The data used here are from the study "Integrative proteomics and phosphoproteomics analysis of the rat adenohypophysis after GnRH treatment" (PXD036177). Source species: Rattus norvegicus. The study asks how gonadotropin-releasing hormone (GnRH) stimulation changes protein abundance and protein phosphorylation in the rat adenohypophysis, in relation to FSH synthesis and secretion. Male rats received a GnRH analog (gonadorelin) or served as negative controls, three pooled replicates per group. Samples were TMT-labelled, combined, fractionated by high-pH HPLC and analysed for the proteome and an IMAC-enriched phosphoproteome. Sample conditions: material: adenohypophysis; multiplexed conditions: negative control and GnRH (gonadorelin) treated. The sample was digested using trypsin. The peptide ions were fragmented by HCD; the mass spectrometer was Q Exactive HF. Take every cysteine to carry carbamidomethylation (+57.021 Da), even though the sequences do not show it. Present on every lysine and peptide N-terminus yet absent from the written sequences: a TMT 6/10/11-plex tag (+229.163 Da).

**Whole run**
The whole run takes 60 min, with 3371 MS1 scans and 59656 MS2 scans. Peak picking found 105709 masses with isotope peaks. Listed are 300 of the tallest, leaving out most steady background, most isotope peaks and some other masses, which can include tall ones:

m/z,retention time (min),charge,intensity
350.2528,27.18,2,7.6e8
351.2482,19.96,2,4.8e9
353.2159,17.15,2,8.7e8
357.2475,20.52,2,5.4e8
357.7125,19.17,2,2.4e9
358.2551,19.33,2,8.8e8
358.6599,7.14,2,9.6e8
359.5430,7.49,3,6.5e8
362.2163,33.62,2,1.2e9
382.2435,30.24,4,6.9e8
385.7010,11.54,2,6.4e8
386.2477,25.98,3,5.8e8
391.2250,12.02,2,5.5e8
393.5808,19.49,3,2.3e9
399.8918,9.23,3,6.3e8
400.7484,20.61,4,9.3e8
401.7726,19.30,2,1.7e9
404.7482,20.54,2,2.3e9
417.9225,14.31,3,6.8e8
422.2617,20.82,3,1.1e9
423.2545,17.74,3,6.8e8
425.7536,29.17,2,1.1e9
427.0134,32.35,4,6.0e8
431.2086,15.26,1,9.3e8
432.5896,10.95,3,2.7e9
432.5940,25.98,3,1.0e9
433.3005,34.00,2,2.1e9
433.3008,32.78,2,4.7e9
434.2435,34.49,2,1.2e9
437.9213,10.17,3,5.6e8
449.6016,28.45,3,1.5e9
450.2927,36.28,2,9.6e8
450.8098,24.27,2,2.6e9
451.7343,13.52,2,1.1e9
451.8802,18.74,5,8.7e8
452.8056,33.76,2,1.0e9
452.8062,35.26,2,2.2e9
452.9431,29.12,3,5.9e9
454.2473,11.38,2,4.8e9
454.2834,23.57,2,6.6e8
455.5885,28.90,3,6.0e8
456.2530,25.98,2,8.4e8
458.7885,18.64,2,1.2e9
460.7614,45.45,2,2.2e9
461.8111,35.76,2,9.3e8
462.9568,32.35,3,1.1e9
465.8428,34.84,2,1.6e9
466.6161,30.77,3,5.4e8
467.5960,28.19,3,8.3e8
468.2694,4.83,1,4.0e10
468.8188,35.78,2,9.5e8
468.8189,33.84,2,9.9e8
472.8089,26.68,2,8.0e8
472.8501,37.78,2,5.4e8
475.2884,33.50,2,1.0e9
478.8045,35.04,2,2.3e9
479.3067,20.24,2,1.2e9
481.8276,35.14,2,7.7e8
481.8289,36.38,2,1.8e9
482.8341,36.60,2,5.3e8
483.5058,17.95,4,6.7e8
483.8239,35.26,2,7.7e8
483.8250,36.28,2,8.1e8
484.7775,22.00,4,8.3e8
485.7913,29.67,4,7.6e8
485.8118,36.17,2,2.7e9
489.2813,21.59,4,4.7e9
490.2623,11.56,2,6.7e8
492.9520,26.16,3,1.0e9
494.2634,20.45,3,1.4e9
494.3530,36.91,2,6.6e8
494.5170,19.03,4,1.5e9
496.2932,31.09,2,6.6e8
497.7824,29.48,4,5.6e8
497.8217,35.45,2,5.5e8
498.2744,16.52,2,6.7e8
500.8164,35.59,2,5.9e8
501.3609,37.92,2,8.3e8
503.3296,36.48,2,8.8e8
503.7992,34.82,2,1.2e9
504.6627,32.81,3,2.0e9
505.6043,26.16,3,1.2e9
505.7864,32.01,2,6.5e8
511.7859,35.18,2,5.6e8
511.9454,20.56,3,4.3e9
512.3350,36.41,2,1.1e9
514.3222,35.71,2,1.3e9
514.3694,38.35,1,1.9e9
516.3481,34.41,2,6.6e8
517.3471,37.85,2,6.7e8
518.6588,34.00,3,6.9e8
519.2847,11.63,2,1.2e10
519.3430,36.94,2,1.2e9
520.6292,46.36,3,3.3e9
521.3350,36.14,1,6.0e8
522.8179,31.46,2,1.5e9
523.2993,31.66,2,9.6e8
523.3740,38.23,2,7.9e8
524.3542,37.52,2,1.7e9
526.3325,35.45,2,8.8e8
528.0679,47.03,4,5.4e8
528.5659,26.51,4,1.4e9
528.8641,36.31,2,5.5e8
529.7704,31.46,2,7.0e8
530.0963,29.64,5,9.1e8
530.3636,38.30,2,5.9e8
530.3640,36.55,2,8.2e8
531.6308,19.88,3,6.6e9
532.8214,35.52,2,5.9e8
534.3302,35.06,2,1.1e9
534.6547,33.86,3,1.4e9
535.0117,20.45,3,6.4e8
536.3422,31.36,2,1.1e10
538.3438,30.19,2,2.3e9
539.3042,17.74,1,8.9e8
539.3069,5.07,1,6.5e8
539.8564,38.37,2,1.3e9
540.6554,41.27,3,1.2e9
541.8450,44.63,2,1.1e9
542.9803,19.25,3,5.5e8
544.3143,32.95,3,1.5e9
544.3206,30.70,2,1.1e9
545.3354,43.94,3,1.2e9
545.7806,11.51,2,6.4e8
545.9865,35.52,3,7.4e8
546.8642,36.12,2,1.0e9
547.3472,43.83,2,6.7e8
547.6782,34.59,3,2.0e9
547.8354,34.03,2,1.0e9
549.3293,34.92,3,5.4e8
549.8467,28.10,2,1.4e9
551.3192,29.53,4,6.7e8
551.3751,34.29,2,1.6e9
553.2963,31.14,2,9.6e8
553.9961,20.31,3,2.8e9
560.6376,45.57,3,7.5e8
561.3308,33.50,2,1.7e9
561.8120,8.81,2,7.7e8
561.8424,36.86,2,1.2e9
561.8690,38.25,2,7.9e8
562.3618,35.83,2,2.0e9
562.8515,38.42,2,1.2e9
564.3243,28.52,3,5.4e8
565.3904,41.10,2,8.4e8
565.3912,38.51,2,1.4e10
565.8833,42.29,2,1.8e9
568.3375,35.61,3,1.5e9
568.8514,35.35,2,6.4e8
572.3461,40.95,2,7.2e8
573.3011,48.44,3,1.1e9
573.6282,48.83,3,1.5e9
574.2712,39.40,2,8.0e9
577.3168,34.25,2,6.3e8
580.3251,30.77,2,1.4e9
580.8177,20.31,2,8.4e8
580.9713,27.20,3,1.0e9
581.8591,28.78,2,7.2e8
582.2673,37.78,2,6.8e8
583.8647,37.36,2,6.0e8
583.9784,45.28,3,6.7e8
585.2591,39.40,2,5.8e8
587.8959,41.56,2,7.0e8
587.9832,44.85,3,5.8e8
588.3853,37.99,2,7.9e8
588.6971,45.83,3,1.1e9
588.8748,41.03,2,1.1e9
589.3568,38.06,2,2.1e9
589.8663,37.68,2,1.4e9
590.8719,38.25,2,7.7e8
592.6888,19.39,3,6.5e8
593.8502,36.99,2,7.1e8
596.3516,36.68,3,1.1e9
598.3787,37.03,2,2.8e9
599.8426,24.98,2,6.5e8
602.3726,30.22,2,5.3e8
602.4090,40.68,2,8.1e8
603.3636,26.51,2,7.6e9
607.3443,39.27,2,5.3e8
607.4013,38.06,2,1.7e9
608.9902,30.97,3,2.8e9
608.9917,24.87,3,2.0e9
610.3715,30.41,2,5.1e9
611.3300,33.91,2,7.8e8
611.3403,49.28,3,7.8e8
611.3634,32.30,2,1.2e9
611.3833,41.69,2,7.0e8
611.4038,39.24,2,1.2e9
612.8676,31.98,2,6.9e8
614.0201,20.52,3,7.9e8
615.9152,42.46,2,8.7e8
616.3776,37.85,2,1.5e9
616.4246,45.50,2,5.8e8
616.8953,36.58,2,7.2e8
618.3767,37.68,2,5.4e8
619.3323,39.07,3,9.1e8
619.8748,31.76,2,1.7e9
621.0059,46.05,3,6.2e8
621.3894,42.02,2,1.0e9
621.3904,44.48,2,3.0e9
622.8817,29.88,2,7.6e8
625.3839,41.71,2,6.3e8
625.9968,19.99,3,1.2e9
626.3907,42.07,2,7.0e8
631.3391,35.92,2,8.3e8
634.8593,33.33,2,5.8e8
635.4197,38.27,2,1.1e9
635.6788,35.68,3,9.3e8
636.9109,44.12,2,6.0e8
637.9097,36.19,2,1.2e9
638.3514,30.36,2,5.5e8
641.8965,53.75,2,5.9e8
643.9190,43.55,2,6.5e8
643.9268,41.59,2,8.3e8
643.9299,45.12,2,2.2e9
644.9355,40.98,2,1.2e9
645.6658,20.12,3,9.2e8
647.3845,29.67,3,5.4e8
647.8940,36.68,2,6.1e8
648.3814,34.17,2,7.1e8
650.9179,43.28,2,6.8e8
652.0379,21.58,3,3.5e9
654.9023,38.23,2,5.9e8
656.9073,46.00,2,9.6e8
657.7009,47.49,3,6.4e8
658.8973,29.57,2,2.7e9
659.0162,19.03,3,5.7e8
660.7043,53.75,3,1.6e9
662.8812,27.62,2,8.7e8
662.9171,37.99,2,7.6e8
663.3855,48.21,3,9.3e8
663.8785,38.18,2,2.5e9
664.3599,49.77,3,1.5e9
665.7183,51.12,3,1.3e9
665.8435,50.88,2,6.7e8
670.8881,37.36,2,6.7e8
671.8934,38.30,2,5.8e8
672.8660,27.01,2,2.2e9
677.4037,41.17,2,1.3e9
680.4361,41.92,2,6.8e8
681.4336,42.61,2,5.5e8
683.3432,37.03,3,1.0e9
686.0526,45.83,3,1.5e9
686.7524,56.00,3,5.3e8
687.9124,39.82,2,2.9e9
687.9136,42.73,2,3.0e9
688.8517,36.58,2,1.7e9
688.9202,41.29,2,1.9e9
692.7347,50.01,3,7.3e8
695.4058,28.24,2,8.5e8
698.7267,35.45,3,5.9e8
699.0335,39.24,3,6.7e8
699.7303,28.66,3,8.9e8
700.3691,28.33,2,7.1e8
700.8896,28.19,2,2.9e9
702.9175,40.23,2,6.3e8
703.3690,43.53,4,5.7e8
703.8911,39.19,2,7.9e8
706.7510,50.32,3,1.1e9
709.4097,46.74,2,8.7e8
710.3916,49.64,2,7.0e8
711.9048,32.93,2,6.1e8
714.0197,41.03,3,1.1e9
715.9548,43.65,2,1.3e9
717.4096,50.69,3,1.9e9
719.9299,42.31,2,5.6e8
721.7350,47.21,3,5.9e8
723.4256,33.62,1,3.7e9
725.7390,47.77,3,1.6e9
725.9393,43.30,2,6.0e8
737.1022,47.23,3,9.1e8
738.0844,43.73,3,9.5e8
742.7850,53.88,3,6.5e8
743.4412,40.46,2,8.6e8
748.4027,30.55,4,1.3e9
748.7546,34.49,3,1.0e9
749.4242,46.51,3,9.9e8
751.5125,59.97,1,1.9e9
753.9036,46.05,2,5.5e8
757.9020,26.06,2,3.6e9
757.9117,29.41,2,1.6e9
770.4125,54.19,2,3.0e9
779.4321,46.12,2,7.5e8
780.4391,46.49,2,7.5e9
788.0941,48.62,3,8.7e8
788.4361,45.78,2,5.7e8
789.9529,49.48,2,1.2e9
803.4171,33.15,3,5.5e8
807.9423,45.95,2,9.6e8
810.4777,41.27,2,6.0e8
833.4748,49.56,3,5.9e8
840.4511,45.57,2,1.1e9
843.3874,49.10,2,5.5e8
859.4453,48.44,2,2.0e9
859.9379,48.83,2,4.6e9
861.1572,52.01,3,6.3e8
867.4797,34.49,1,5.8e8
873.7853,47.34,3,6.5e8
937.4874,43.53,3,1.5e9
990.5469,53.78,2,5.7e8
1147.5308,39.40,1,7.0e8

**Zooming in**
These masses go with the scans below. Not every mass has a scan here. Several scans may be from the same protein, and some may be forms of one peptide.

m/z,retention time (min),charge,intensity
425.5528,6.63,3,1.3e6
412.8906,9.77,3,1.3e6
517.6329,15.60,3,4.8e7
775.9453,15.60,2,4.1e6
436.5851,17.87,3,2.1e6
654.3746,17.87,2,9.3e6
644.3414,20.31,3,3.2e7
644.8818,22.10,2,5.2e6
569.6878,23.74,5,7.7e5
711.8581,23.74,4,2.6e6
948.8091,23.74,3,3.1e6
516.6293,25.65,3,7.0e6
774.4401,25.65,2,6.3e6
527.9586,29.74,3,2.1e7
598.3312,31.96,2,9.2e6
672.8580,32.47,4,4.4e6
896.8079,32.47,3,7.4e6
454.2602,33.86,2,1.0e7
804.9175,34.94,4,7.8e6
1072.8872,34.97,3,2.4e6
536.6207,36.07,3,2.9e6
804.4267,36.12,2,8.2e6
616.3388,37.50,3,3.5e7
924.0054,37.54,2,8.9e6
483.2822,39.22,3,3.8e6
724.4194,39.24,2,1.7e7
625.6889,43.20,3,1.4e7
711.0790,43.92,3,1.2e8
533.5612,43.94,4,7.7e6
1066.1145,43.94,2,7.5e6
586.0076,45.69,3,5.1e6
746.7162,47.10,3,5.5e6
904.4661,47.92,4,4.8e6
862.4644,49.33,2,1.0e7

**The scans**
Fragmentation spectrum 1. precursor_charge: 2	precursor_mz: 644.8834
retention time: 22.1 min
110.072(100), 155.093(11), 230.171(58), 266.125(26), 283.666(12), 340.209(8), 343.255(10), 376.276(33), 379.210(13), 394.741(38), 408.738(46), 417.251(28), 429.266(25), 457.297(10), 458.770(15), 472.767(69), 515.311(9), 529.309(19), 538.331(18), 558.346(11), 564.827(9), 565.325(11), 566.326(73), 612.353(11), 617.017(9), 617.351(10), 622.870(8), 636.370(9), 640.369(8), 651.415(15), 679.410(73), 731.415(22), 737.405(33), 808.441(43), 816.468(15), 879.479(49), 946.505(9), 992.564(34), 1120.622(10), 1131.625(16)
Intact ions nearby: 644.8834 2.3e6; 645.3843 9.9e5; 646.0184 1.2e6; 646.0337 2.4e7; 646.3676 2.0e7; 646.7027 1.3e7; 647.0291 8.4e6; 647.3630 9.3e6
Rank 1: LNTPEEK
Probability correct: 90%
Source protein: TP53-binding protein 1 (Tp53bp1, F1M842)
Fragment assignments: intact tag = 230.17 | b1+ = 343.26 | y1+ = 376.28 | b2+ = 457.30 | b3+ = 558.35 | parent-NH3++ = 636.37 | y4+ = 731.42 | y6+ = 946.51

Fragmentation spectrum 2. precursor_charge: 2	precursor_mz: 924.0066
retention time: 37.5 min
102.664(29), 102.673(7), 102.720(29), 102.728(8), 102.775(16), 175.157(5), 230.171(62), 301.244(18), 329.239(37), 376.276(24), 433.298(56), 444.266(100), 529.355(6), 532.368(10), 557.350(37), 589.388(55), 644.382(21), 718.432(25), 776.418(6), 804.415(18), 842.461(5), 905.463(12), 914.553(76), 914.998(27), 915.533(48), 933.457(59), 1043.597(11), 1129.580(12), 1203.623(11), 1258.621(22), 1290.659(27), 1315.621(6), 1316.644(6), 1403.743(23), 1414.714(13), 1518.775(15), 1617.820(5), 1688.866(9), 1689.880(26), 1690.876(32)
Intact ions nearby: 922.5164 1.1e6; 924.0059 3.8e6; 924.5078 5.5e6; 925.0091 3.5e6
Rank 1: VDISCEPVEGVGK
Probability correct: 99%
Source protein: TP53-binding protein 1 (Tp53bp1, F1M842)
Fragment assignments: intact tag = 230.17 | a1+ = 301.24 | b1+ = 329.24 | y1+ = 376.28 | y2+ = 433.30 | b2+ = 444.27 | a3+ = 529.36 | y3+ = 532.37 | b3+ = 557.35 | y4+ = 589.39 | b4+ = 644.38 | y5+ = 718.43 | a5+ = 776.42 | b5+ = 804.42 | a6+ = 905.46 | y7+ = 914.55 | parent-H2O++ = 915.00 | b6+ = 933.46 | y8+ = 1043.60 | b8+ = 1129.58 | y9+ = 1203.62 | b9+ = 1258.62 | y10+ = 1290.66 | y11+ = 1403.74 | b11+ = 1414.71 | y12+ = 1518.78

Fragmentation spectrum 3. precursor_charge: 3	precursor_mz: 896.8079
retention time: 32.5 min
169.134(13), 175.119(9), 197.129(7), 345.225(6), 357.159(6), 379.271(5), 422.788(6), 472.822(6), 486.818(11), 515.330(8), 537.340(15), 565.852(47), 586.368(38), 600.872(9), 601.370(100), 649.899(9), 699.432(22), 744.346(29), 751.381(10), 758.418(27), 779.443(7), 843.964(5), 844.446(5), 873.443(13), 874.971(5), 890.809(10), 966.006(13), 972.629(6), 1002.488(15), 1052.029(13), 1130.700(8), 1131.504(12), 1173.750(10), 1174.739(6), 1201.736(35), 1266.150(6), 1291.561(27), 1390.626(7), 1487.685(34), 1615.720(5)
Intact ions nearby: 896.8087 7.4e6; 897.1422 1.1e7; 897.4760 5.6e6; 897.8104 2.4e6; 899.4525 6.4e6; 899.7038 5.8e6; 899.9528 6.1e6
Rank 1: KGISQTGAPVCEEDGDAGLGIR
Probability correct: 99%
Source protein: TP53-binding protein 1 (Tp53bp1, F1M842)
Fragment assignments: int PV-CO = 169.13 | y1+ = 175.12 | int PV = 197.13 | y3+ = 345.23 | int PVC = 357.16 | b3++ = 379.27 | b4++ = 422.79 | b5++ = 486.82 | y5+ = 515.33 | b6++ = 537.34 | b7++ = 565.85 | y6+ = 586.37 | b8++ = 601.37 | b9++ = 649.90 | b10++ = 699.43 | y14++ = 744.35 | y8+ = 758.42 | b11++ = 779.44 | b12++ = 843.96 | y9+ = 873.44 | parent-H2O+++ = 890.81 | b14++ = 966.01 | b5+ = 972.63 | y10+ = 1002.49 | b16++ = 1052.03 | b7+ = 1130.70 | b8+ = 1201.74 | y12+ = 1291.56 | y13+ = 1390.63 | y14+ = 1487.69

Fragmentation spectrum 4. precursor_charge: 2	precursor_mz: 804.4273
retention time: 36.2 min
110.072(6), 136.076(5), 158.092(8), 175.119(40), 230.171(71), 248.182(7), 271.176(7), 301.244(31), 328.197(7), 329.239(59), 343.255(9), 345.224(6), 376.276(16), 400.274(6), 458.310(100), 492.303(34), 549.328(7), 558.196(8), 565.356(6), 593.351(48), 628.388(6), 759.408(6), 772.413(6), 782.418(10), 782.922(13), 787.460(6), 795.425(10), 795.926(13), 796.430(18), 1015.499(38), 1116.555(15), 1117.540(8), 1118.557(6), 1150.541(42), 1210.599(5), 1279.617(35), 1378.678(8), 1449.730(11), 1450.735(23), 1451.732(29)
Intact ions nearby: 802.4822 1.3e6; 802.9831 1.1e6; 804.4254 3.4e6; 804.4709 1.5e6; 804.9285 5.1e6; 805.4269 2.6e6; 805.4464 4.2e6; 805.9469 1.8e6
Rank 1: VYTPCNADIGLR
Probability correct: 99%
Source protein: 2',5'-phosphodiesterase 12 (Pde12, Q6AXQ5)
Fragment assignments: immonium Y = 136.08 | y1-NH3+ = 158.09 | y1+ = 175.12 | intact tag = 230.17 | y2-NH3+ = 271.18 | a1+ = 301.24 | y3-NH3+ = 328.20 | b1+ = 329.24 | y3+ = 345.22 | y4+ = 458.31 | b2+ = 492.30 | int PCNAD = 558.20 | a3+ = 565.36 | b3+ = 593.35 | parent-H2O++ = 795.43 | parent-H2O++ isotope = 795.93 | parent-H2O++ 2nd isotope = 796.43 | y9+ = 1015.50 | y10+ = 1116.56 | b8+ = 1150.54 | y11+ = 1279.62

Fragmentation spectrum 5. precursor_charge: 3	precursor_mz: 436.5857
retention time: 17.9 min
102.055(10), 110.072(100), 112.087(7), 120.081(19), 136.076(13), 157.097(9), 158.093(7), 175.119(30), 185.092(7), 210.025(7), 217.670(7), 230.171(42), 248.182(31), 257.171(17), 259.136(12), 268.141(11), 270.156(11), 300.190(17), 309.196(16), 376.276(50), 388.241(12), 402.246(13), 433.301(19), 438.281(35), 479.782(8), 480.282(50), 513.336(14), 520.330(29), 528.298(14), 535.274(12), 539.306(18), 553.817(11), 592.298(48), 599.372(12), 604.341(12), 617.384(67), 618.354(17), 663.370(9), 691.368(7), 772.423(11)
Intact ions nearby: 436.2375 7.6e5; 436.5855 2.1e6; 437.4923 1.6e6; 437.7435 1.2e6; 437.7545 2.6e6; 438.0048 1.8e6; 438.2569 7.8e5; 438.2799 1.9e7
Rank 1: ASM[Oxidation]GVPSGK
Probability correct: 99%
Source protein: TP53-binding protein 1 (Tp53bp1, F1M842)
Fragment assignments: intact tag = 230.17 | y4-H2O++ = 300.19 | y4++ = 309.20 | y1+ = 376.28 | b2+ = 388.24 | y2+ = 433.30 | y3+ = 520.33 | b4-CH4SO+ = 528.30 | b3+ = 535.27 | b4+ = 592.30 | y4-H2O+ = 599.37 | y4+ = 617.38 | a5+ = 663.37 | b5+ = 691.37

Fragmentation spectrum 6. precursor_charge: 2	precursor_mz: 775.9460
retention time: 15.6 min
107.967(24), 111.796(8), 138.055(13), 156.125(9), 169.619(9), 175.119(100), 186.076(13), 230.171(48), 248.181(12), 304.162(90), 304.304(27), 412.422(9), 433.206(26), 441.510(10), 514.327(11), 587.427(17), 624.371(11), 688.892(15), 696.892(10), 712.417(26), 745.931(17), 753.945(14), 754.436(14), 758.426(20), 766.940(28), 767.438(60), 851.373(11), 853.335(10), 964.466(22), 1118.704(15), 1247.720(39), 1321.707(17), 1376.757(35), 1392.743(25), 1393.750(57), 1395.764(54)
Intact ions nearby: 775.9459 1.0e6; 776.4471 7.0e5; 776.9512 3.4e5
Rank 1: KLTTSEEER
Probability correct: 95%
Source protein: TP53-binding protein 1 (Tp53bp1, F1M842)
Fragment assignments: y1+ = 175.12 | intact tag = 230.17 | y2+ = 304.16 | y3+ = 433.21 | b1+ = 587.43 | b7++ = 624.37 | b8++ = 688.89 | parent-H2O++ = 766.94 | parent-NH3++ = 767.44 | y7+ = 851.37 | y8+ = 964.47 | b6+ = 1118.70 | b7+ = 1247.72 | b8+ = 1376.76

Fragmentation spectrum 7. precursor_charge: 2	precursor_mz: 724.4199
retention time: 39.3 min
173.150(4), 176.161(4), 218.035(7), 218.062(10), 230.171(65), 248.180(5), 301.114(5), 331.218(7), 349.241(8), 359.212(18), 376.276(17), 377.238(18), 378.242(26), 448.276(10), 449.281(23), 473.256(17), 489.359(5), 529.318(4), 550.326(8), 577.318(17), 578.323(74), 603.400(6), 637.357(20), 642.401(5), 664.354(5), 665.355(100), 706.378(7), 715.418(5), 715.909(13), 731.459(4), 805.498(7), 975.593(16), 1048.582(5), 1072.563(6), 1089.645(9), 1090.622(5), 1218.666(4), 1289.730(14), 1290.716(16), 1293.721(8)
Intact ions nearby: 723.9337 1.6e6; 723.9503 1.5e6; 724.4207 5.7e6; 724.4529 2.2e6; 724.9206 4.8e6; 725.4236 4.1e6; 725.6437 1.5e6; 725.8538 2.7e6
Rank 1: ENPFQNLK
Probability correct: 99%
Source protein: TP53-binding protein 1 (Tp53bp1, F1M842)
Fragment assignments: intact tag = 230.17 | a1+ = 331.22 | b1+ = 359.21 | y1+ = 376.28 | b2+ = 473.26 | y2+ = 489.36 | y3+ = 603.40 | parent-H2O++ = 715.42 | parent-NH3++ = 715.91 | y4+ = 731.46 | y6+ = 975.59 | b7+ = 1072.56

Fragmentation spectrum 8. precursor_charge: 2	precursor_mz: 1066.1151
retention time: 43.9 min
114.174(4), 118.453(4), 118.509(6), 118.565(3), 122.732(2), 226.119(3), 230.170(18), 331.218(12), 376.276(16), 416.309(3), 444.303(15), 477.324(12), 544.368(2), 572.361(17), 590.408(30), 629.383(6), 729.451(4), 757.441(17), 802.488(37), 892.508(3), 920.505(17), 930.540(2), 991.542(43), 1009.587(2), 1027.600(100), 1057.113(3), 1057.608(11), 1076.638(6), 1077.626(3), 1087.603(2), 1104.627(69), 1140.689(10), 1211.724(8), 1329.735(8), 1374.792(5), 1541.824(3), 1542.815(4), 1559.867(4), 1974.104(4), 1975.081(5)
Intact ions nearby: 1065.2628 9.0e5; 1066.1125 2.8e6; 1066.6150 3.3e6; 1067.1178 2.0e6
Rank 1: TIQGQYAIPQPDLTK
Probability correct: 99%
Source protein: Poly(rC) binding protein 2 (Pcbp2, A0A8I6AP00)
Fragment assignments: int PQ = 226.12 | intact tag = 230.17 | b1+ = 331.22 | y1+ = 376.28 | a2+ = 416.31 | b2+ = 444.30 | y2+ = 477.32 | a3+ = 544.37 | b3+ = 572.36 | y3+ = 590.41 | b4+ = 629.38 | a5+ = 729.45 | b5+ = 757.44 | y5+ = 802.49 | a6+ = 892.51 | b6+ = 920.51 | y6+ = 930.54 | b7+ = 991.54 | y7-H2O+ = 1009.59 | y7+ = 1027.60 | parent-H2O++ = 1057.11 | parent-NH3++ = 1057.61 | a8+ = 1076.64 | b8-NH3+ = 1087.60 | b8+ = 1104.63 | y8+ = 1140.69 | y9+ = 1211.72 | b10+ = 1329.74 | y10+ = 1374.79 | b12+ = 1541.82 | b12+ isotope = 1542.82 | y12+ = 1559.87

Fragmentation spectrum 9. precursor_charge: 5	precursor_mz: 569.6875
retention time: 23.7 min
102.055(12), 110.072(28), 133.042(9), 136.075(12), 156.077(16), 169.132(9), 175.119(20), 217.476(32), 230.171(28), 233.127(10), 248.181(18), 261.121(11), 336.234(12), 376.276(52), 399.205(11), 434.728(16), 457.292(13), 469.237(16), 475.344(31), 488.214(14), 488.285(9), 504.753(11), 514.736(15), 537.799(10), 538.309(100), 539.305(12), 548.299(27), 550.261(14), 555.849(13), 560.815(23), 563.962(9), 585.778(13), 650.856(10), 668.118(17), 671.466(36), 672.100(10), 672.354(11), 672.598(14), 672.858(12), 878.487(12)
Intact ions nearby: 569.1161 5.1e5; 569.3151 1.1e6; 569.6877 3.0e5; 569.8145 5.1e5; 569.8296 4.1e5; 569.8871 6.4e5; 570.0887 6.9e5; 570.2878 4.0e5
Rank 1: AHSSGGAACAATGSEPAATCEPVVK
Probability correct: 90%
Source protein: 2',5'-phosphodiesterase 12 (Pde12, Q6AXQ5)
Fragment assignments: immonium E = 102.06 | immonium H = 110.07 | immonium C(cam) = 133.04 | intact tag = 230.17 | y4++ = 336.23 | y1+ = 376.28 | b7++ = 399.21 | b8++ = 434.73 | y2+ = 475.34 | b9++ = 514.74 | b10++ = 550.26 | b11++ = 585.78 | y10++ = 650.86 | y4+ = 671.47

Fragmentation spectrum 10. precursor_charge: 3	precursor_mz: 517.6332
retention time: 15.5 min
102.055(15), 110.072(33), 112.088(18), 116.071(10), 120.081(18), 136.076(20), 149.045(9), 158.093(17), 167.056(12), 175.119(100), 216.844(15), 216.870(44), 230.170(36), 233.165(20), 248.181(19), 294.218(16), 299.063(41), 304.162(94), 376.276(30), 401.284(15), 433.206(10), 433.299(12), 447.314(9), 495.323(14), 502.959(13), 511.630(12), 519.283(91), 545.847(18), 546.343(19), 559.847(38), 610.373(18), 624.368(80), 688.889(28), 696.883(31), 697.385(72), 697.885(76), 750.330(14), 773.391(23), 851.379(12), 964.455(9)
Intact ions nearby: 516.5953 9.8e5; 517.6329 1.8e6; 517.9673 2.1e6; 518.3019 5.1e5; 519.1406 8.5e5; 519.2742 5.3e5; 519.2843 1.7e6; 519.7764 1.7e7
The same neutral mass as scan 6, in a different charge state and at about the same time. Recurring here: that scan's b7++, b8++, y1+, y2+, y3+, y7+ and y8+.
Rank 1: KLTTSEEER
Probability correct: 99%
Source protein: TP53-binding protein 1 (Tp53bp1, F1M842)
Fragment assignments: immonium E = 102.06 | immonium R-NH3 = 112.09 | y1-NH3+ = 158.09 | y1+ = 175.12 | intact tag = 230.17 | b1++ = 294.22 | y2+ = 304.16 | b3++ = 401.28 | y3+ = 433.21 | b5++ = 495.32 | parent-H2O+++ = 511.63 | b6++ = 559.85 | b7++ = 624.37 | b8++ = 688.89 | y6+ = 750.33 | y7+ = 851.38 | y8+ = 964.46

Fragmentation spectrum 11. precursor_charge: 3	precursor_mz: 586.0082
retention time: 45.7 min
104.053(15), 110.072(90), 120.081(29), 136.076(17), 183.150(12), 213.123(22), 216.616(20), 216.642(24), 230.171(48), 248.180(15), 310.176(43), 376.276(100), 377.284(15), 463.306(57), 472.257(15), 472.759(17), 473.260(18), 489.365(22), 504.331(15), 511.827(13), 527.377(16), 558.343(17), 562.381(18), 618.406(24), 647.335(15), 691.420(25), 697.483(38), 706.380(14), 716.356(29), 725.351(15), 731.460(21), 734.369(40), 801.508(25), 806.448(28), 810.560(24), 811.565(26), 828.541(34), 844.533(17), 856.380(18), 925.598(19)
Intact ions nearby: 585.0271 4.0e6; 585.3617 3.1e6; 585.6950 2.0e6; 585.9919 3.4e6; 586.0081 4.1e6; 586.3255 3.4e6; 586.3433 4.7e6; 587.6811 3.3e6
Rank 1: GSSWSPPPIEIK
Probability correct: 99%
Source protein: AT hook containing transcription factor 1 (Ahctf1, A0A0G2K160)
Fragment assignments: intact tag = 230.17 | y1+ = 376.28 | y6++ = 463.31 | y2+ = 489.37 | y7++ = 511.83 | y3+ = 618.41 | b4+ = 647.34 | b5-H2O+ = 716.36 | b5+ = 734.37 | y5+ = 828.54 | y6+ = 925.60

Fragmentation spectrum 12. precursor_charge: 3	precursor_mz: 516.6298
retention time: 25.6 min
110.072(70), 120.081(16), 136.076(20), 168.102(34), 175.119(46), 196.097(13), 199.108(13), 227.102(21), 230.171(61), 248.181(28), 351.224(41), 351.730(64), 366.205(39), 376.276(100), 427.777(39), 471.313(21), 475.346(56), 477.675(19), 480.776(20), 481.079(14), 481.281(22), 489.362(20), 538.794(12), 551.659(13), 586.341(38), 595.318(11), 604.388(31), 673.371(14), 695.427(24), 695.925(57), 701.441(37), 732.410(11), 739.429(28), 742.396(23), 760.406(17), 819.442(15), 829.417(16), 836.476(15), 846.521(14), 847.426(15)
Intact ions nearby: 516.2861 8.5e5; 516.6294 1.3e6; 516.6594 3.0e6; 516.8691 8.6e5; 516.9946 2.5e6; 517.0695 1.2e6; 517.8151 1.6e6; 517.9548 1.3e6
Rank 1: AGIDSSSPEVK
Probability correct: 99%
Source protein: a variant or close relative of Poly(rC) binding protein 2 (Pcbp2, A0A8I6AP00)
Fragment assignments: intact tag = 230.17 | y4++ = 351.22 | y1+ = 376.28 | b3+ = 471.31 | y2+ = 475.35 | b4+ = 586.34 | y3+ = 604.39 | b5+ = 673.37 | y4+ = 701.44 | a6+ = 732.41 | b6-H2O+ = 742.40 | b6+ = 760.41

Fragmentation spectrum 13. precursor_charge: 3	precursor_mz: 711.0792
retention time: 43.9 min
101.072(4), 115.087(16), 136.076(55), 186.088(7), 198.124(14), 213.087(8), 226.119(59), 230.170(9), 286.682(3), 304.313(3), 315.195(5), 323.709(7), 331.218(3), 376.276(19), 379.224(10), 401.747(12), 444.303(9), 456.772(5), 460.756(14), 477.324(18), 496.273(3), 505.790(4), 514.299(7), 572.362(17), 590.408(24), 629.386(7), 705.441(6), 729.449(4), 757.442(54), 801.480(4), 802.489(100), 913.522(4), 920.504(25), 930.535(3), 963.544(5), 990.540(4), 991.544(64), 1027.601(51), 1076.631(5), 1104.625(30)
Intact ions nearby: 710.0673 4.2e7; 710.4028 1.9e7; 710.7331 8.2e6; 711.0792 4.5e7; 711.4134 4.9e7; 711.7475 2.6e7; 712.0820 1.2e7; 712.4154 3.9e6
Same neutral mass as scan 8, in a different charge state and at about the same time. Recurring here: scan 8's b6+, b7+, b8+, y1+, y2+, y3+, y5+ and y7+.
Rank 1: TIQGQYAIPQPDLTK
Probability correct: 99%
Source protein: Poly(rC) binding protein 2 (Pcbp2, A0A8I6AP00)
Fragment assignments: immonium Q = 101.07 | immonium Y = 136.08 | int QG = 186.09 | int PQ-CO = 198.12 | int PD = 213.09 | int PQ = 226.12 | intact tag = 230.17 | b1+ = 331.22 | y1+ = 376.28 | y5++ = 401.75 | b2+ = 444.30 | y6-H2O++ = 456.77 | y2+ = 477.32 | y7-NH3++ = 505.79 | y7++ = 514.30 | b3+ = 572.36 | y3+ = 590.41 | b4+ = 629.39 | y4+ = 705.44 | a5+ = 729.45 | b5+ = 757.44 | y5+ = 802.49 | y6-NH3+ = 913.52 | b6+ = 920.50 | a7+ = 963.54 | b7+ = 991.54 | y7+ = 1027.60 | a8+ = 1076.63 | b8+ = 1104.63

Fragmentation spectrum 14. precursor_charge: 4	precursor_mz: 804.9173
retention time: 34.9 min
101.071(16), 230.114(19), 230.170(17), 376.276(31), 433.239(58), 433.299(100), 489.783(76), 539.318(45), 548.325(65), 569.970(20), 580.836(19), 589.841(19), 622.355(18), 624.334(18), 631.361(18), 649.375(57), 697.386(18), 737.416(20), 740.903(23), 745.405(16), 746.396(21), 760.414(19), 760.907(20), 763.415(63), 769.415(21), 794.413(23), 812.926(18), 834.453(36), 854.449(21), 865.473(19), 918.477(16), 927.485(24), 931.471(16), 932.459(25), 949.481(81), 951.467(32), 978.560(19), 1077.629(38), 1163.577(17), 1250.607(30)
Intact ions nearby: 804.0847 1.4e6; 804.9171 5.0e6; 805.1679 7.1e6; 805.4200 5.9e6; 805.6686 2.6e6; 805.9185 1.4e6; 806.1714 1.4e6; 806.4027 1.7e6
Rank 1: QEHLQLVTTNSGSTQLSDVDANTDGK
Probability correct: 99%
Source protein: TP53-binding protein 1 (Tp53bp1, F1M842)
Fragment assignments: immonium Q = 101.07 | int TQ = 230.11 | intact tag = 230.17 | y1+ = 376.28 | b5++ = 433.24 | y2+ = 433.30 | b6++ = 489.78 | b7++ = 539.32 | y3+ = 548.33 | b8-H2O++ = 580.84 | b8++ = 589.84 | b3+ = 624.33 | y4-H2O+ = 631.36 | y4+ = 649.38 | b10++ = 697.39 | b4+ = 737.42 | b11++ = 740.90 | y5-H2O+ = 745.41 | y5-NH3+ = 746.40 | b12-H2O++ = 760.41 | b12-NH3++ = 760.91 | y5+ = 763.42 | b12++ = 769.42 | b13++ = 812.93 | y6+ = 834.45 | b14-H2O++ = 854.45 | b5+ = 865.47 | b15-H2O++ = 918.48 | b15++ = 927.49 | y7-H2O+ = 931.47 | y7-NH3+ = 932.46 | y7+ = 949.48 | b6+ = 978.56 | b7+ = 1077.63 | y9+ = 1163.58 | y10+ = 1250.61

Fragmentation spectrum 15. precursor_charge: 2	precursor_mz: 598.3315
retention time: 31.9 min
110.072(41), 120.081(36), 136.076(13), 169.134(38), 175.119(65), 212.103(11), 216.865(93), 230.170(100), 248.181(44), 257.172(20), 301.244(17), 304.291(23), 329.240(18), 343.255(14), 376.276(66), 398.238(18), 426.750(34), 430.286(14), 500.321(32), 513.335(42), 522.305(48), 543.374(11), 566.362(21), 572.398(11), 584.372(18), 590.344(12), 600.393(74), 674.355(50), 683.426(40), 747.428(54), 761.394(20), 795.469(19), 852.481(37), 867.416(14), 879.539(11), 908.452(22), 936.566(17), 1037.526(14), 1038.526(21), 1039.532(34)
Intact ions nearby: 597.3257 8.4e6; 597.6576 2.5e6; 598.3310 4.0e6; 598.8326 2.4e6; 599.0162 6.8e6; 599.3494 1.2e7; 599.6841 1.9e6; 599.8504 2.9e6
Rank 1: VTEDSFIR
Probability correct: 99%
Source protein: 2',5'-phosphodiesterase 12 (Pde12, Q6AXQ5)
Fragment assignments: immonium F = 120.08 | y1+ = 175.12 | intact tag = 230.17 | a1+ = 301.24 | b1+ = 329.24 | b2+ = 430.29 | y4+ = 522.31 | b4+ = 674.36 | b5+ = 761.39 | y7+ = 867.42 | b6+ = 908.45
Apparently also in the isolation window: ISLGM[Oxidation]PVGPNAHK (3+, m/z 599.02): y1+ = 376.28 | y2+ = 513.34 | b3+ = 543.37 | y3+ = 584.37 | b4+ = 600.39 | b5+ = 747.43 | y5+ = 795.47

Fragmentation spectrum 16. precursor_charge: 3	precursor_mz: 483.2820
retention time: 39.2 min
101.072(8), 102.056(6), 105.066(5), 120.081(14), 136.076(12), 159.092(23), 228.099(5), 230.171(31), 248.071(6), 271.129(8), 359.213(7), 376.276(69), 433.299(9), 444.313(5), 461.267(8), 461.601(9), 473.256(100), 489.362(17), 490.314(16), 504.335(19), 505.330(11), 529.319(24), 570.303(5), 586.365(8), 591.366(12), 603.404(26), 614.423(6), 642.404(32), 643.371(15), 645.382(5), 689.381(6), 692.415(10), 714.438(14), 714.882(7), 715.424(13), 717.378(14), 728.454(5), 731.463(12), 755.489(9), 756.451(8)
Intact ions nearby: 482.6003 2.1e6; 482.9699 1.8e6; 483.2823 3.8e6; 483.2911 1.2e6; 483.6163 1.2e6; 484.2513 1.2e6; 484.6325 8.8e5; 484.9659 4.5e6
Same neutral mass as scan 7, at another charge and at about the same time. The peaks in common include scan 7's b1+, b2+, y1+, y2+, y3+ and y4+.
Rank 1: ENPFQNLK
Probability correct: 99%
Source protein: TP53-binding protein 1 (Tp53bp1, F1M842)
Fragment assignments: immonium Q = 101.07 | immonium E = 102.06 | immonium F = 120.08 | intact tag = 230.17 | b1+ = 359.21 | y1+ = 376.28 | b2+ = 473.26 | y2+ = 489.36 | y3+ = 603.40 | a4+ = 689.38 | y4-NH3+ = 714.44 | b4+ = 717.38 | y4+ = 731.46

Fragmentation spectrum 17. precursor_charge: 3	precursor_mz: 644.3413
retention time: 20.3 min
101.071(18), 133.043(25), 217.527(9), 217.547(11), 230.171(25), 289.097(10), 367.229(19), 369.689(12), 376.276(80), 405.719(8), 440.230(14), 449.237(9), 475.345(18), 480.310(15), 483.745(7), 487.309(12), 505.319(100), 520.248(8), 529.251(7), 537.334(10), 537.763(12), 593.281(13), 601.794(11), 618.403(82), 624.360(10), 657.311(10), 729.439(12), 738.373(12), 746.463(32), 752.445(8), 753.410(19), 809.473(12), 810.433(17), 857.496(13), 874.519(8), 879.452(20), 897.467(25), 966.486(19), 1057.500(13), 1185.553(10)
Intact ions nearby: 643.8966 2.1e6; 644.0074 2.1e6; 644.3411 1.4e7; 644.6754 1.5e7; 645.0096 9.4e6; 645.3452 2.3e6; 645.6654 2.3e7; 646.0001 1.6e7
Rank 1: HLGSEGSCQQLEK
Probability correct: 99%
Source protein: TP53-binding protein 1 (Tp53bp1, F1M842)
Fragment assignments: immonium Q = 101.07 | immonium C(cam) = 133.04 | intact tag = 230.17 | int CQ = 289.10 | b1+ = 367.23 | y1+ = 376.28 | b6++ = 405.72 | b7-H2O++ = 440.23 | b7++ = 449.24 | b2+ = 480.31 | y2-H2O+ = 487.31 | y2+ = 505.32 | b8-H2O++ = 520.25 | b8++ = 529.25 | b3+ = 537.33 | b9++ = 593.28 | y3+ = 618.40 | b10++ = 657.31 | y4-NH3+ = 729.44 | y4+ = 746.46 | b5+ = 753.41 | b6+ = 810.43 | y5-NH3+ = 857.50 | y5+ = 874.52 | b7-H2O+ = 879.45 | b7+ = 897.47 | b8+ = 1057.50 | b9+ = 1185.55

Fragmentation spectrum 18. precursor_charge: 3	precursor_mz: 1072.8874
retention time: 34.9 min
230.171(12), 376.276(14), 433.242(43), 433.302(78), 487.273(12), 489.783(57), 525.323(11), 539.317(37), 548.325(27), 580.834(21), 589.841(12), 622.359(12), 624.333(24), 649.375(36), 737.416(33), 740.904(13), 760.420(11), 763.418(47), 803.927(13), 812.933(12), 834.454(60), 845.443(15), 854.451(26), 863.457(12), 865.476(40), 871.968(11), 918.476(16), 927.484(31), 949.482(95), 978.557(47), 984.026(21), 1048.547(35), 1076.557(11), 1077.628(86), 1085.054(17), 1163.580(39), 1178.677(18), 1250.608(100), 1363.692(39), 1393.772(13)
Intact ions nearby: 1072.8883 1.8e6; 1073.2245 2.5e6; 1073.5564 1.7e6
The same neutral mass as scan 14, at another charge and at about the same time. Shared peaks include that scan's y2+, y3+, y4+, y5+, y6+, y7+, y9+ and y10+.
Rank 1: QEHLQLVTTNSGSTQLSDVDANTDGK
Probability correct: 99%
Source protein: TP53-binding protein 1 (Tp53bp1, F1M842)
Fragment assignments: intact tag = 230.17 | y1+ = 376.28 | b5++ = 433.24 | y2+ = 433.30 | b2+ = 487.27 | b6++ = 489.78 | b7++ = 539.32 | y3+ = 548.33 | b8-H2O++ = 580.83 | b8++ = 589.84 | b3+ = 624.33 | y4+ = 649.38 | b4+ = 737.42 | b11++ = 740.90 | y5+ = 763.42 | b13-H2O++ = 803.93 | b13++ = 812.93 | y6+ = 834.45 | b14-H2O++ = 854.45 | b14++ = 863.46 | b5+ = 865.48 | b15-H2O++ = 918.48 | b15++ = 927.48 | y7+ = 949.48 | b6+ = 978.56 | b16++ = 984.03 | y8+ = 1048.55 | b7+ = 1077.63 | b18++ = 1085.05 | y9+ = 1163.58 | b8+ = 1178.68 | y10+ = 1250.61 | y11+ = 1363.69 | b10+ = 1393.77

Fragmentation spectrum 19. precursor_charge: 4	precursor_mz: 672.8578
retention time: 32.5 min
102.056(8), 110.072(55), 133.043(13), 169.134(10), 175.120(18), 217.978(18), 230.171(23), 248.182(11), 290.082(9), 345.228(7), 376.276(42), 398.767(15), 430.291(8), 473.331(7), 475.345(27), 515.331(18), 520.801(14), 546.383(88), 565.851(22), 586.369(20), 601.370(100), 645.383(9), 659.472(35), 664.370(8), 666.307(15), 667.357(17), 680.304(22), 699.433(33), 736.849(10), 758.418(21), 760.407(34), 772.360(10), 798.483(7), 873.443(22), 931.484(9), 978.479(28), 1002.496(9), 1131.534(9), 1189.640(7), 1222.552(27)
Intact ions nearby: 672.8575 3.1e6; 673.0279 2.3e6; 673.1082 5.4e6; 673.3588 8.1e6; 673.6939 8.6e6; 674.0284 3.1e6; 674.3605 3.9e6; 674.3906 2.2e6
Same neutral mass as scan 3, at another charge and at about the same time. Recurring here: that scan's b10++, y1+, y3+, y5+, y6+, y8+, y9+ and y10+.
Rank 1: KGISQTGAPVCEEDGDAGLGIR
Probability correct: 99%
Source protein: TP53-binding protein 1 (Tp53bp1, F1M842)
Fragment assignments: immonium E = 102.06 | immonium C(cam) = 133.04 | y1+ = 175.12 | intact tag = 230.17 | y3+ = 345.23 | y5+ = 515.33 | b7++ = 565.85 | y6+ = 586.37 | b8++ = 601.37 | b10++ = 699.43 | y8+ = 758.42 | y9+ = 873.44 | y10+ = 1002.50 | y11+ = 1131.53

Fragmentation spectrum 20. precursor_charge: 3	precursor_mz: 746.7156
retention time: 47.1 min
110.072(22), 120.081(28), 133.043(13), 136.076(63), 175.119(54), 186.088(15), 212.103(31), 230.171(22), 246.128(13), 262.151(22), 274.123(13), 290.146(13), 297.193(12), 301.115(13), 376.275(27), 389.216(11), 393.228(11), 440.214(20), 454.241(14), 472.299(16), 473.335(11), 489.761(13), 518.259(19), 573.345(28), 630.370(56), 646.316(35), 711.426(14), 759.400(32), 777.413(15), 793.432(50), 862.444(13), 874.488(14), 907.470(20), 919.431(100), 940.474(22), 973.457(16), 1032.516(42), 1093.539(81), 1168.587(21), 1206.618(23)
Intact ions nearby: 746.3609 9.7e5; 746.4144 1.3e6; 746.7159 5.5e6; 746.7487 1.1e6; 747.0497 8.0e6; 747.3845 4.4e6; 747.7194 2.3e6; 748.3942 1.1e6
Rank 1: ELTGYNADLICLQEVDR
Probability correct: 99%
Source protein: 2',5'-phosphodiesterase 12 (Pde12, Q6AXQ5)
Fragment assignments: immonium C(cam) = 133.04 | immonium Y = 136.08 | y1+ = 175.12 | int NA = 186.09 | intact tag = 230.17 | int IC-CO = 246.13 | int IC = 274.12 | y2+ = 290.15 | int NAD = 301.12 | y3+ = 389.22 | b2+ = 472.30 | y4+ = 518.26 | b3+ = 573.35 | b4+ = 630.37 | y5+ = 646.32 | y6+ = 759.40 | b5+ = 793.43 | b6+ = 907.47 | y7+ = 919.43 | y16++ = 940.47 | y8+ = 1032.52 | b8+ = 1093.54 | b9+ = 1206.62

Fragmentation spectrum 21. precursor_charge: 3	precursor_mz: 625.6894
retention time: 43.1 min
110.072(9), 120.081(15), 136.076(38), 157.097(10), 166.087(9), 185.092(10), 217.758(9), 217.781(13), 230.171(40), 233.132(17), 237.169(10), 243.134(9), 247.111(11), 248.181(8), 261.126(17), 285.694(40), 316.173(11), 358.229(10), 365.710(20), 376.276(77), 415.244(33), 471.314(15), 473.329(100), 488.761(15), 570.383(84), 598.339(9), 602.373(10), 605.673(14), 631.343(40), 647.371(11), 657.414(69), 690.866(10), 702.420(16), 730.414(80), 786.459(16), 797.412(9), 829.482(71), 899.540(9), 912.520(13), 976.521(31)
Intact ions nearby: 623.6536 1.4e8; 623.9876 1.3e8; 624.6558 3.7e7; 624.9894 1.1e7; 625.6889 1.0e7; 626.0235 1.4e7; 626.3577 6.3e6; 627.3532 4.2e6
Rank 1: QICVVM[Oxidation]LESPPK
Probability correct: 99%
Source protein: Poly(rC) binding protein 2 (Pcbp2, A0A8I6AP00)
Fragment assignments: int SP-CO = 157.10 | int SP = 185.09 | intact tag = 230.17 | int M[Oxidation]L-CO = 233.13 | y2++ = 237.17 | int LE = 243.13 | int VM[Oxidation] = 247.11 | int M[Oxidation]L = 261.13 | y3++ = 285.69 | b1+ = 358.23 | y1+ = 376.28 | b2+ = 471.31 | y2+ = 473.33 | y3+ = 570.38 | b3+ = 631.34 | y4+ = 657.41 | a4+ = 702.42 | b4+ = 730.41 | y5+ = 786.46 | b5+ = 829.48 | y6+ = 899.54 | b6-CH4SO+ = 912.52 | b6+ = 976.52

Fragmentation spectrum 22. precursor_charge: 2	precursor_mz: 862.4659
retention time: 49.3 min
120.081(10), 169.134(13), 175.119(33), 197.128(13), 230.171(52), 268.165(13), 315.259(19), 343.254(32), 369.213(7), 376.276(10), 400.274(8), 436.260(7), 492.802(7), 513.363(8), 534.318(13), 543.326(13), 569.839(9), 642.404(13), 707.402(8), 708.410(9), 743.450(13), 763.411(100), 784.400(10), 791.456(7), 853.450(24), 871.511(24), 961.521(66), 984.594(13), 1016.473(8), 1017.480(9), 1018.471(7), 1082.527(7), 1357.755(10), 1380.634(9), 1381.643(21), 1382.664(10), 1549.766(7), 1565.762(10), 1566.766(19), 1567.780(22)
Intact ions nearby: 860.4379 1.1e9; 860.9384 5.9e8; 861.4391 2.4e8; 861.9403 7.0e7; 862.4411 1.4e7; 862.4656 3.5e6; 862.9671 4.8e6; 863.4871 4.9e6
Rank 1: LGLEFGDPASSVFR
Probability correct: 90%
Source protein: 2',5'-phosphodiesterase 12 (Pde12, Q6AXQ5)
Fragment assignments: immonium F = 120.08 | y1+ = 175.12 | intact tag = 230.17 | a1+ = 315.26 | b1+ = 343.25 | b2+ = 400.27 | b3+ = 513.36 | b4+ = 642.40 | y7+ = 763.41 | b7+ = 961.52 | y10+ = 1082.53

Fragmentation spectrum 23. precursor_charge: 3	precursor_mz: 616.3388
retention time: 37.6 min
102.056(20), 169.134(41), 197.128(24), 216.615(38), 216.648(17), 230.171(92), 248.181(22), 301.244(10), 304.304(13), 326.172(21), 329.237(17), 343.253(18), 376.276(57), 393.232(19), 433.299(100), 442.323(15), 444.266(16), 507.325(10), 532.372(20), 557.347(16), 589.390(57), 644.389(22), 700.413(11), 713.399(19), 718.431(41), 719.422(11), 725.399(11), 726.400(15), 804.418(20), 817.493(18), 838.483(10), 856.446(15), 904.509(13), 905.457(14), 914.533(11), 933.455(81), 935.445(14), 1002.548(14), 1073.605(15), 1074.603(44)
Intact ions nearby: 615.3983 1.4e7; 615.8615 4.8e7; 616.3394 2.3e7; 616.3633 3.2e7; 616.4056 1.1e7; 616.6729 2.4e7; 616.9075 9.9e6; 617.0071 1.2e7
Same neutral mass as scan 2, at another charge and at about the same time. Recurring here: scan 2's b5+, b6+, y1+, y2+, y3+, y4+, y5+ and y7+.
Rank 1: VDISCEPVEGVGK
Probability correct: 99%
Source protein: TP53-binding protein 1 (Tp53bp1, F1M842)
Fragment assignments: immonium E = 102.06 | int PV-CO = 169.13 | int PV = 197.13 | intact tag = 230.17 | a1+ = 301.24 | int EPV = 326.17 | b1+ = 329.24 | y1+ = 376.28 | y2+ = 433.30 | b2+ = 444.27 | y3+ = 532.37 | b3+ = 557.35 | y4+ = 589.39 | b4+ = 644.39 | y5-H2O+ = 700.41 | y5+ = 718.43 | b5+ = 804.42 | y6+ = 817.49 | a6+ = 905.46 | y7+ = 914.53 | b6+ = 933.46

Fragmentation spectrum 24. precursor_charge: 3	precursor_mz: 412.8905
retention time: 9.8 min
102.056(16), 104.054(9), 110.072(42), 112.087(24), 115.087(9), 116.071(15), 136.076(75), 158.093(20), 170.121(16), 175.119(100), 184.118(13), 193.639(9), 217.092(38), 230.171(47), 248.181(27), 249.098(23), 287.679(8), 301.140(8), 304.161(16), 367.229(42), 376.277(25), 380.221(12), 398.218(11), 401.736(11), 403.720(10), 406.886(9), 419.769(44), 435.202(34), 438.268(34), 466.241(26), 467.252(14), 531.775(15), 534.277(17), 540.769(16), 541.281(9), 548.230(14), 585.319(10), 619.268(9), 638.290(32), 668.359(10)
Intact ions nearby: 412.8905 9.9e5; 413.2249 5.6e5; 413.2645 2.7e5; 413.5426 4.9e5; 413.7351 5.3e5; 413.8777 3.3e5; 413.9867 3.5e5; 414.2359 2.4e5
Rank 1: RSETVMER
Probability correct: 99%
Source protein: RCG56860, isoform CRA_a (Zcchc18, A6KNV0)
Fragment assignments: immonium E = 102.06 | immonium M = 104.05 | immonium R-NH3 = 112.09 | y1-NH3+ = 158.09 | y1+ = 175.12 | b1++ = 193.64 | intact tag = 230.17 | y2+ = 304.16 | b5++ = 401.74 | parent-H2O+++ = 406.89 | y3+ = 435.20 | b6++ = 467.25 | b7++ = 531.78 | y4+ = 534.28 | b3-NH3+ = 585.32

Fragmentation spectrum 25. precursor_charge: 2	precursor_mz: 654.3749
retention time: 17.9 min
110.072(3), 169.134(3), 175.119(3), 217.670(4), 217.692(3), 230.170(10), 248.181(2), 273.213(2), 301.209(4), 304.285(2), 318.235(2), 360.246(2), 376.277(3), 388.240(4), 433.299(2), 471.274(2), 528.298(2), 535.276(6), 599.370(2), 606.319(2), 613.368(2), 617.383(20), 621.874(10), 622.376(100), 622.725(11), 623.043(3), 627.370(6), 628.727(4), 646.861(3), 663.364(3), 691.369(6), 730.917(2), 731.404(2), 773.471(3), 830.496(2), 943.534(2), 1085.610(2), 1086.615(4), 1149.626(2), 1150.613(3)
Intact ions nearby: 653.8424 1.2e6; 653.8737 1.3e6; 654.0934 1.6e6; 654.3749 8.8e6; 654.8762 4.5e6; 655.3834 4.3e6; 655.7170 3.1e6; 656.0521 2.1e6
The same neutral mass as scan 5, in a different charge state and at about the same time. The peaks in common include scan 5's b2+, b3+, b5+, y1+, y2+ and y4+.
Rank 1: ASM[Oxidation]GVPSGK
Probability correct: 99%
Source protein: TP53-binding protein 1 (Tp53bp1, F1M842)
Fragment assignments: intact tag = 230.17 | a1+ = 273.21 | b1+ = 301.21 | a2+ = 360.25 | y1+ = 376.28 | b2+ = 388.24 | y2+ = 433.30 | b3-CH4SO+ = 471.27 | b4-CH4SO+ = 528.30 | b3+ = 535.28 | y4-H2O+ = 599.37 | y4+ = 617.38 | parent-CH4SO++ = 622.38 | b5-CH4SO+ = 627.37 | b5+ = 691.37 | y6+ = 773.47

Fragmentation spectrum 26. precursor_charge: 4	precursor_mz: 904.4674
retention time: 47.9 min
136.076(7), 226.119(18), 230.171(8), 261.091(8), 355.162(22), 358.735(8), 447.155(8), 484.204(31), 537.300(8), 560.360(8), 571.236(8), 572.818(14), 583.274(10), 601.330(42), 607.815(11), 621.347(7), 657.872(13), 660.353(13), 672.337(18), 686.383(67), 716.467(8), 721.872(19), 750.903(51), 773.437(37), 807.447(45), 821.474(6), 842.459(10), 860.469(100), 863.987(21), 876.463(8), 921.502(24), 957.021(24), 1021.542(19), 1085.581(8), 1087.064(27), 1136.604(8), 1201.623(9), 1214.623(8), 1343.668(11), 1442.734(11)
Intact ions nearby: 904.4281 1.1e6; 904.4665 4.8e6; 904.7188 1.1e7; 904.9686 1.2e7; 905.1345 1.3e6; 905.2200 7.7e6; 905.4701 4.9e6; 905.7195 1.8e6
Rank 1: ASQGSLSPQEEVMEADLLEGLGANQDRPSK
Probability correct: 99%
Source protein: TP53-binding protein 1 (Tp53bp1, F1M842)
Fragment assignments: int PQ = 226.12 | intact tag = 230.17 | int ME = 261.09 | int PQE = 355.16 | y4++ = 358.74 | int MEAD = 447.16 | int PQEE = 484.20 | y7++ = 537.30 | y3+ = 560.36 | y8++ = 572.82 | int PQEEV = 583.27 | y9++ = 601.33 | y10++ = 657.87 | b5+ = 660.35 | y11++ = 686.38 | y4+ = 716.47 | y12++ = 750.90 | b6+ = 773.44 | y13++ = 807.45 | b7-H2O+ = 842.46 | b7+ = 860.47 | y14++ = 863.99 | y15++ = 921.50 | y16++ = 957.02 | y17++ = 1021.54 | b9+ = 1085.58 | y18++ = 1087.06 | y19++ = 1136.60 | b10+ = 1214.62 | b11+ = 1343.67 | b12+ = 1442.73

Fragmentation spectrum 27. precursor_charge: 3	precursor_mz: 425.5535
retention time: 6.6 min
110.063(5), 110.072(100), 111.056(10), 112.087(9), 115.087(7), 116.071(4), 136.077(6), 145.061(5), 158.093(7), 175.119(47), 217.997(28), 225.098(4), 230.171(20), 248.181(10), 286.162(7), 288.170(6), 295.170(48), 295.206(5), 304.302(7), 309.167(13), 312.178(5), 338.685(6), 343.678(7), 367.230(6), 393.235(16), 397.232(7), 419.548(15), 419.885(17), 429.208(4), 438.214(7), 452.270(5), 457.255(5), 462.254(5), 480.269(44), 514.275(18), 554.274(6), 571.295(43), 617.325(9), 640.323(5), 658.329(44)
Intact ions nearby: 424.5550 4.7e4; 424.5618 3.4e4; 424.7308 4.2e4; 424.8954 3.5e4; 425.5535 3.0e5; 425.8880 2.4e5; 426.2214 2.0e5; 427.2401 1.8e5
Rank 1: YSHSGGGPQR
Probability correct: 99%
Source protein: RIMS-binding protein 2 (Rimbp2, Q9JIR1)
Fragment assignments: immonium H = 110.07 | immonium R-NH3 = 112.09 | immonium Y = 136.08 | int SG = 145.06 | y1-NH3+ = 158.09 | y1+ = 175.12 | int SH = 225.10 | intact tag = 230.17 | b3++ = 309.17 | b4-H2O++ = 343.68 | b1+ = 393.24 | parent-H2O+++ = 419.55 | parent-NH3+++ = 419.89 | b7-H2O++ = 429.21 | b7++ = 438.21 | a2+ = 452.27 | y4+ = 457.26 | b2-H2O+ = 462.25 | b2+ = 480.27 | y5+ = 514.28 | y6-NH3+ = 554.27 | y6+ = 571.30 | b3+ = 617.33 | y7-H2O+ = 640.32 | y7+ = 658.33

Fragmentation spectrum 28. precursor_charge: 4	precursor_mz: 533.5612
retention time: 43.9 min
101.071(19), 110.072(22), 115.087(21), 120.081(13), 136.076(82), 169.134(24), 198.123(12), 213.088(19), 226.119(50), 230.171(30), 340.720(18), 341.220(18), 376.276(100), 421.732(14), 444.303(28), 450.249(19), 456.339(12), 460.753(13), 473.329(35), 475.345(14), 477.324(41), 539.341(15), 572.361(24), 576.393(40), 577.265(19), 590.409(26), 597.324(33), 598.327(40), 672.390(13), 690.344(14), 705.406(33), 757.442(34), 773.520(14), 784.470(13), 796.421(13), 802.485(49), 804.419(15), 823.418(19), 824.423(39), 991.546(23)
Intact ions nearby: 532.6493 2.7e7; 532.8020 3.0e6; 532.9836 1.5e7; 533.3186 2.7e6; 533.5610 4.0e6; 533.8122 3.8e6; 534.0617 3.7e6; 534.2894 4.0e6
Same neutral mass as scan 8, at another charge and at about the same time. The peaks in common include scan 8's b2+, b3+, b5+, b7+, y1+, y2+, y3+ and y5+.
Rank 1: TIQGQYAIPQPDLTK
Probability correct: 99%
Source protein: Poly(rC) binding protein 2 (Pcbp2, A0A8I6AP00)
Fragment assignments: immonium Q = 101.07 | immonium Y = 136.08 | intact tag = 230.17 | y1+ = 376.28 | b2+ = 444.30 | y2+ = 477.32 | b3+ = 572.36 | y3+ = 590.41 | b5+ = 757.44 | y5-H2O+ = 784.47 | y5+ = 802.49 | b7+ = 991.55

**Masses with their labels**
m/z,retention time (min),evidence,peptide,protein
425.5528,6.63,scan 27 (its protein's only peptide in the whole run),YSHSGGGPQR,Rimbp2 (rests on one peptide)
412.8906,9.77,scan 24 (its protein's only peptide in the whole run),RSETVMER,Zcchc18 (rests on one peptide)
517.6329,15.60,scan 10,KLTTSEEER,Tp53bp1
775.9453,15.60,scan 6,KLTTSEEER,Tp53bp1
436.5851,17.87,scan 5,ASM[Oxidation]GVPSGK,Tp53bp1
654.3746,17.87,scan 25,ASM[Oxidation]GVPSGK,Tp53bp1
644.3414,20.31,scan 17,HLGSEGSCQQLEK,Tp53bp1
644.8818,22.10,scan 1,LNTPEEK,Tp53bp1
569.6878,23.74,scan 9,AHSSGGAACAATGSEPAATCEPVVK,Pde12
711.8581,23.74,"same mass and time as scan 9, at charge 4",AHSSGGAACAATGSEPAATCEPVVK,Pde12
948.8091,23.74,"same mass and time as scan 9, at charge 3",AHSSGGAACAATGSEPAATCEPVVK,Pde12
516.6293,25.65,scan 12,AGIDSSSPEVK,a variant or close relative of Pcbp2
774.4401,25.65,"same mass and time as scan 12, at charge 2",AGIDSSSPEVK,a variant or close relative of Pcbp2
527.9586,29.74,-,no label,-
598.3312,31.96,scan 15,VTEDSFIR,Pde12
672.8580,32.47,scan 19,KGISQTGAPVCEEDGDAGLGIR,Tp53bp1
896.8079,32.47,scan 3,KGISQTGAPVCEEDGDAGLGIR,Tp53bp1
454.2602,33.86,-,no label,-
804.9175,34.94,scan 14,QEHLQLVTTNSGSTQLSDVDANTDGK,Tp53bp1
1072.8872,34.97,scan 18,QEHLQLVTTNSGSTQLSDVDANTDGK,Tp53bp1
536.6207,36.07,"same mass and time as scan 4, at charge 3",VYTPCNADIGLR,Pde12
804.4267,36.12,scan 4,VYTPCNADIGLR,Pde12
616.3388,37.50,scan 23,VDISCEPVEGVGK,Tp53bp1
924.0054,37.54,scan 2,VDISCEPVEGVGK,Tp53bp1
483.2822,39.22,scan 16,ENPFQNLK,Tp53bp1
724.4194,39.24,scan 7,ENPFQNLK,Tp53bp1
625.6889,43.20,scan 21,QICVVM[Oxidation]LESPPK,Pcbp2
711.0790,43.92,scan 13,TIQGQYAIPQPDLTK,Pcbp2
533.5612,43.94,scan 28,TIQGQYAIPQPDLTK,Pcbp2
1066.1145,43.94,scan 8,TIQGQYAIPQPDLTK,Pcbp2
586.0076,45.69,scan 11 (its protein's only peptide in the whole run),GSSWSPPPIEIK,Ahctf1 (rests on one peptide)
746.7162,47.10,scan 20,ELTGYNADLICLQEVDR,Pde12
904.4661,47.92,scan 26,ASQGSLSPQEEVMEADLLEGLGANQDRPSK,Tp53bp1
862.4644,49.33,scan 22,LGLEFGDPASSVFR,Pde12

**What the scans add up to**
- Scans 1, 2, 3, 5, 6, 7, 10, 14, 16, 17, 18, 19, 23, 25 and 26: 9 peptides of TP53-binding protein 1 (Tp53bp1, F1M842). These scans cover residues 195-220, 769-781, 803-809, 873-885, 1112-1141, 1365-1386, 1659-1667, 1669-1677 and 1866-1873 of its 1972 residues.
- Scans 4, 9, 15, 20 and 22: 5 peptides of 2',5'-phosphodiesterase 12 (Pde12, Q6AXQ5). These scans cover residues 99-123, 182-195, 233-244, 288-295 and 337-353 of its 608 residues.
- Scans 8, 12, 13, 21 and 28: 3 peptides of Poly(rC) binding protein 2 (Pcbp2, A0A8I6AP00) or of its close relatives.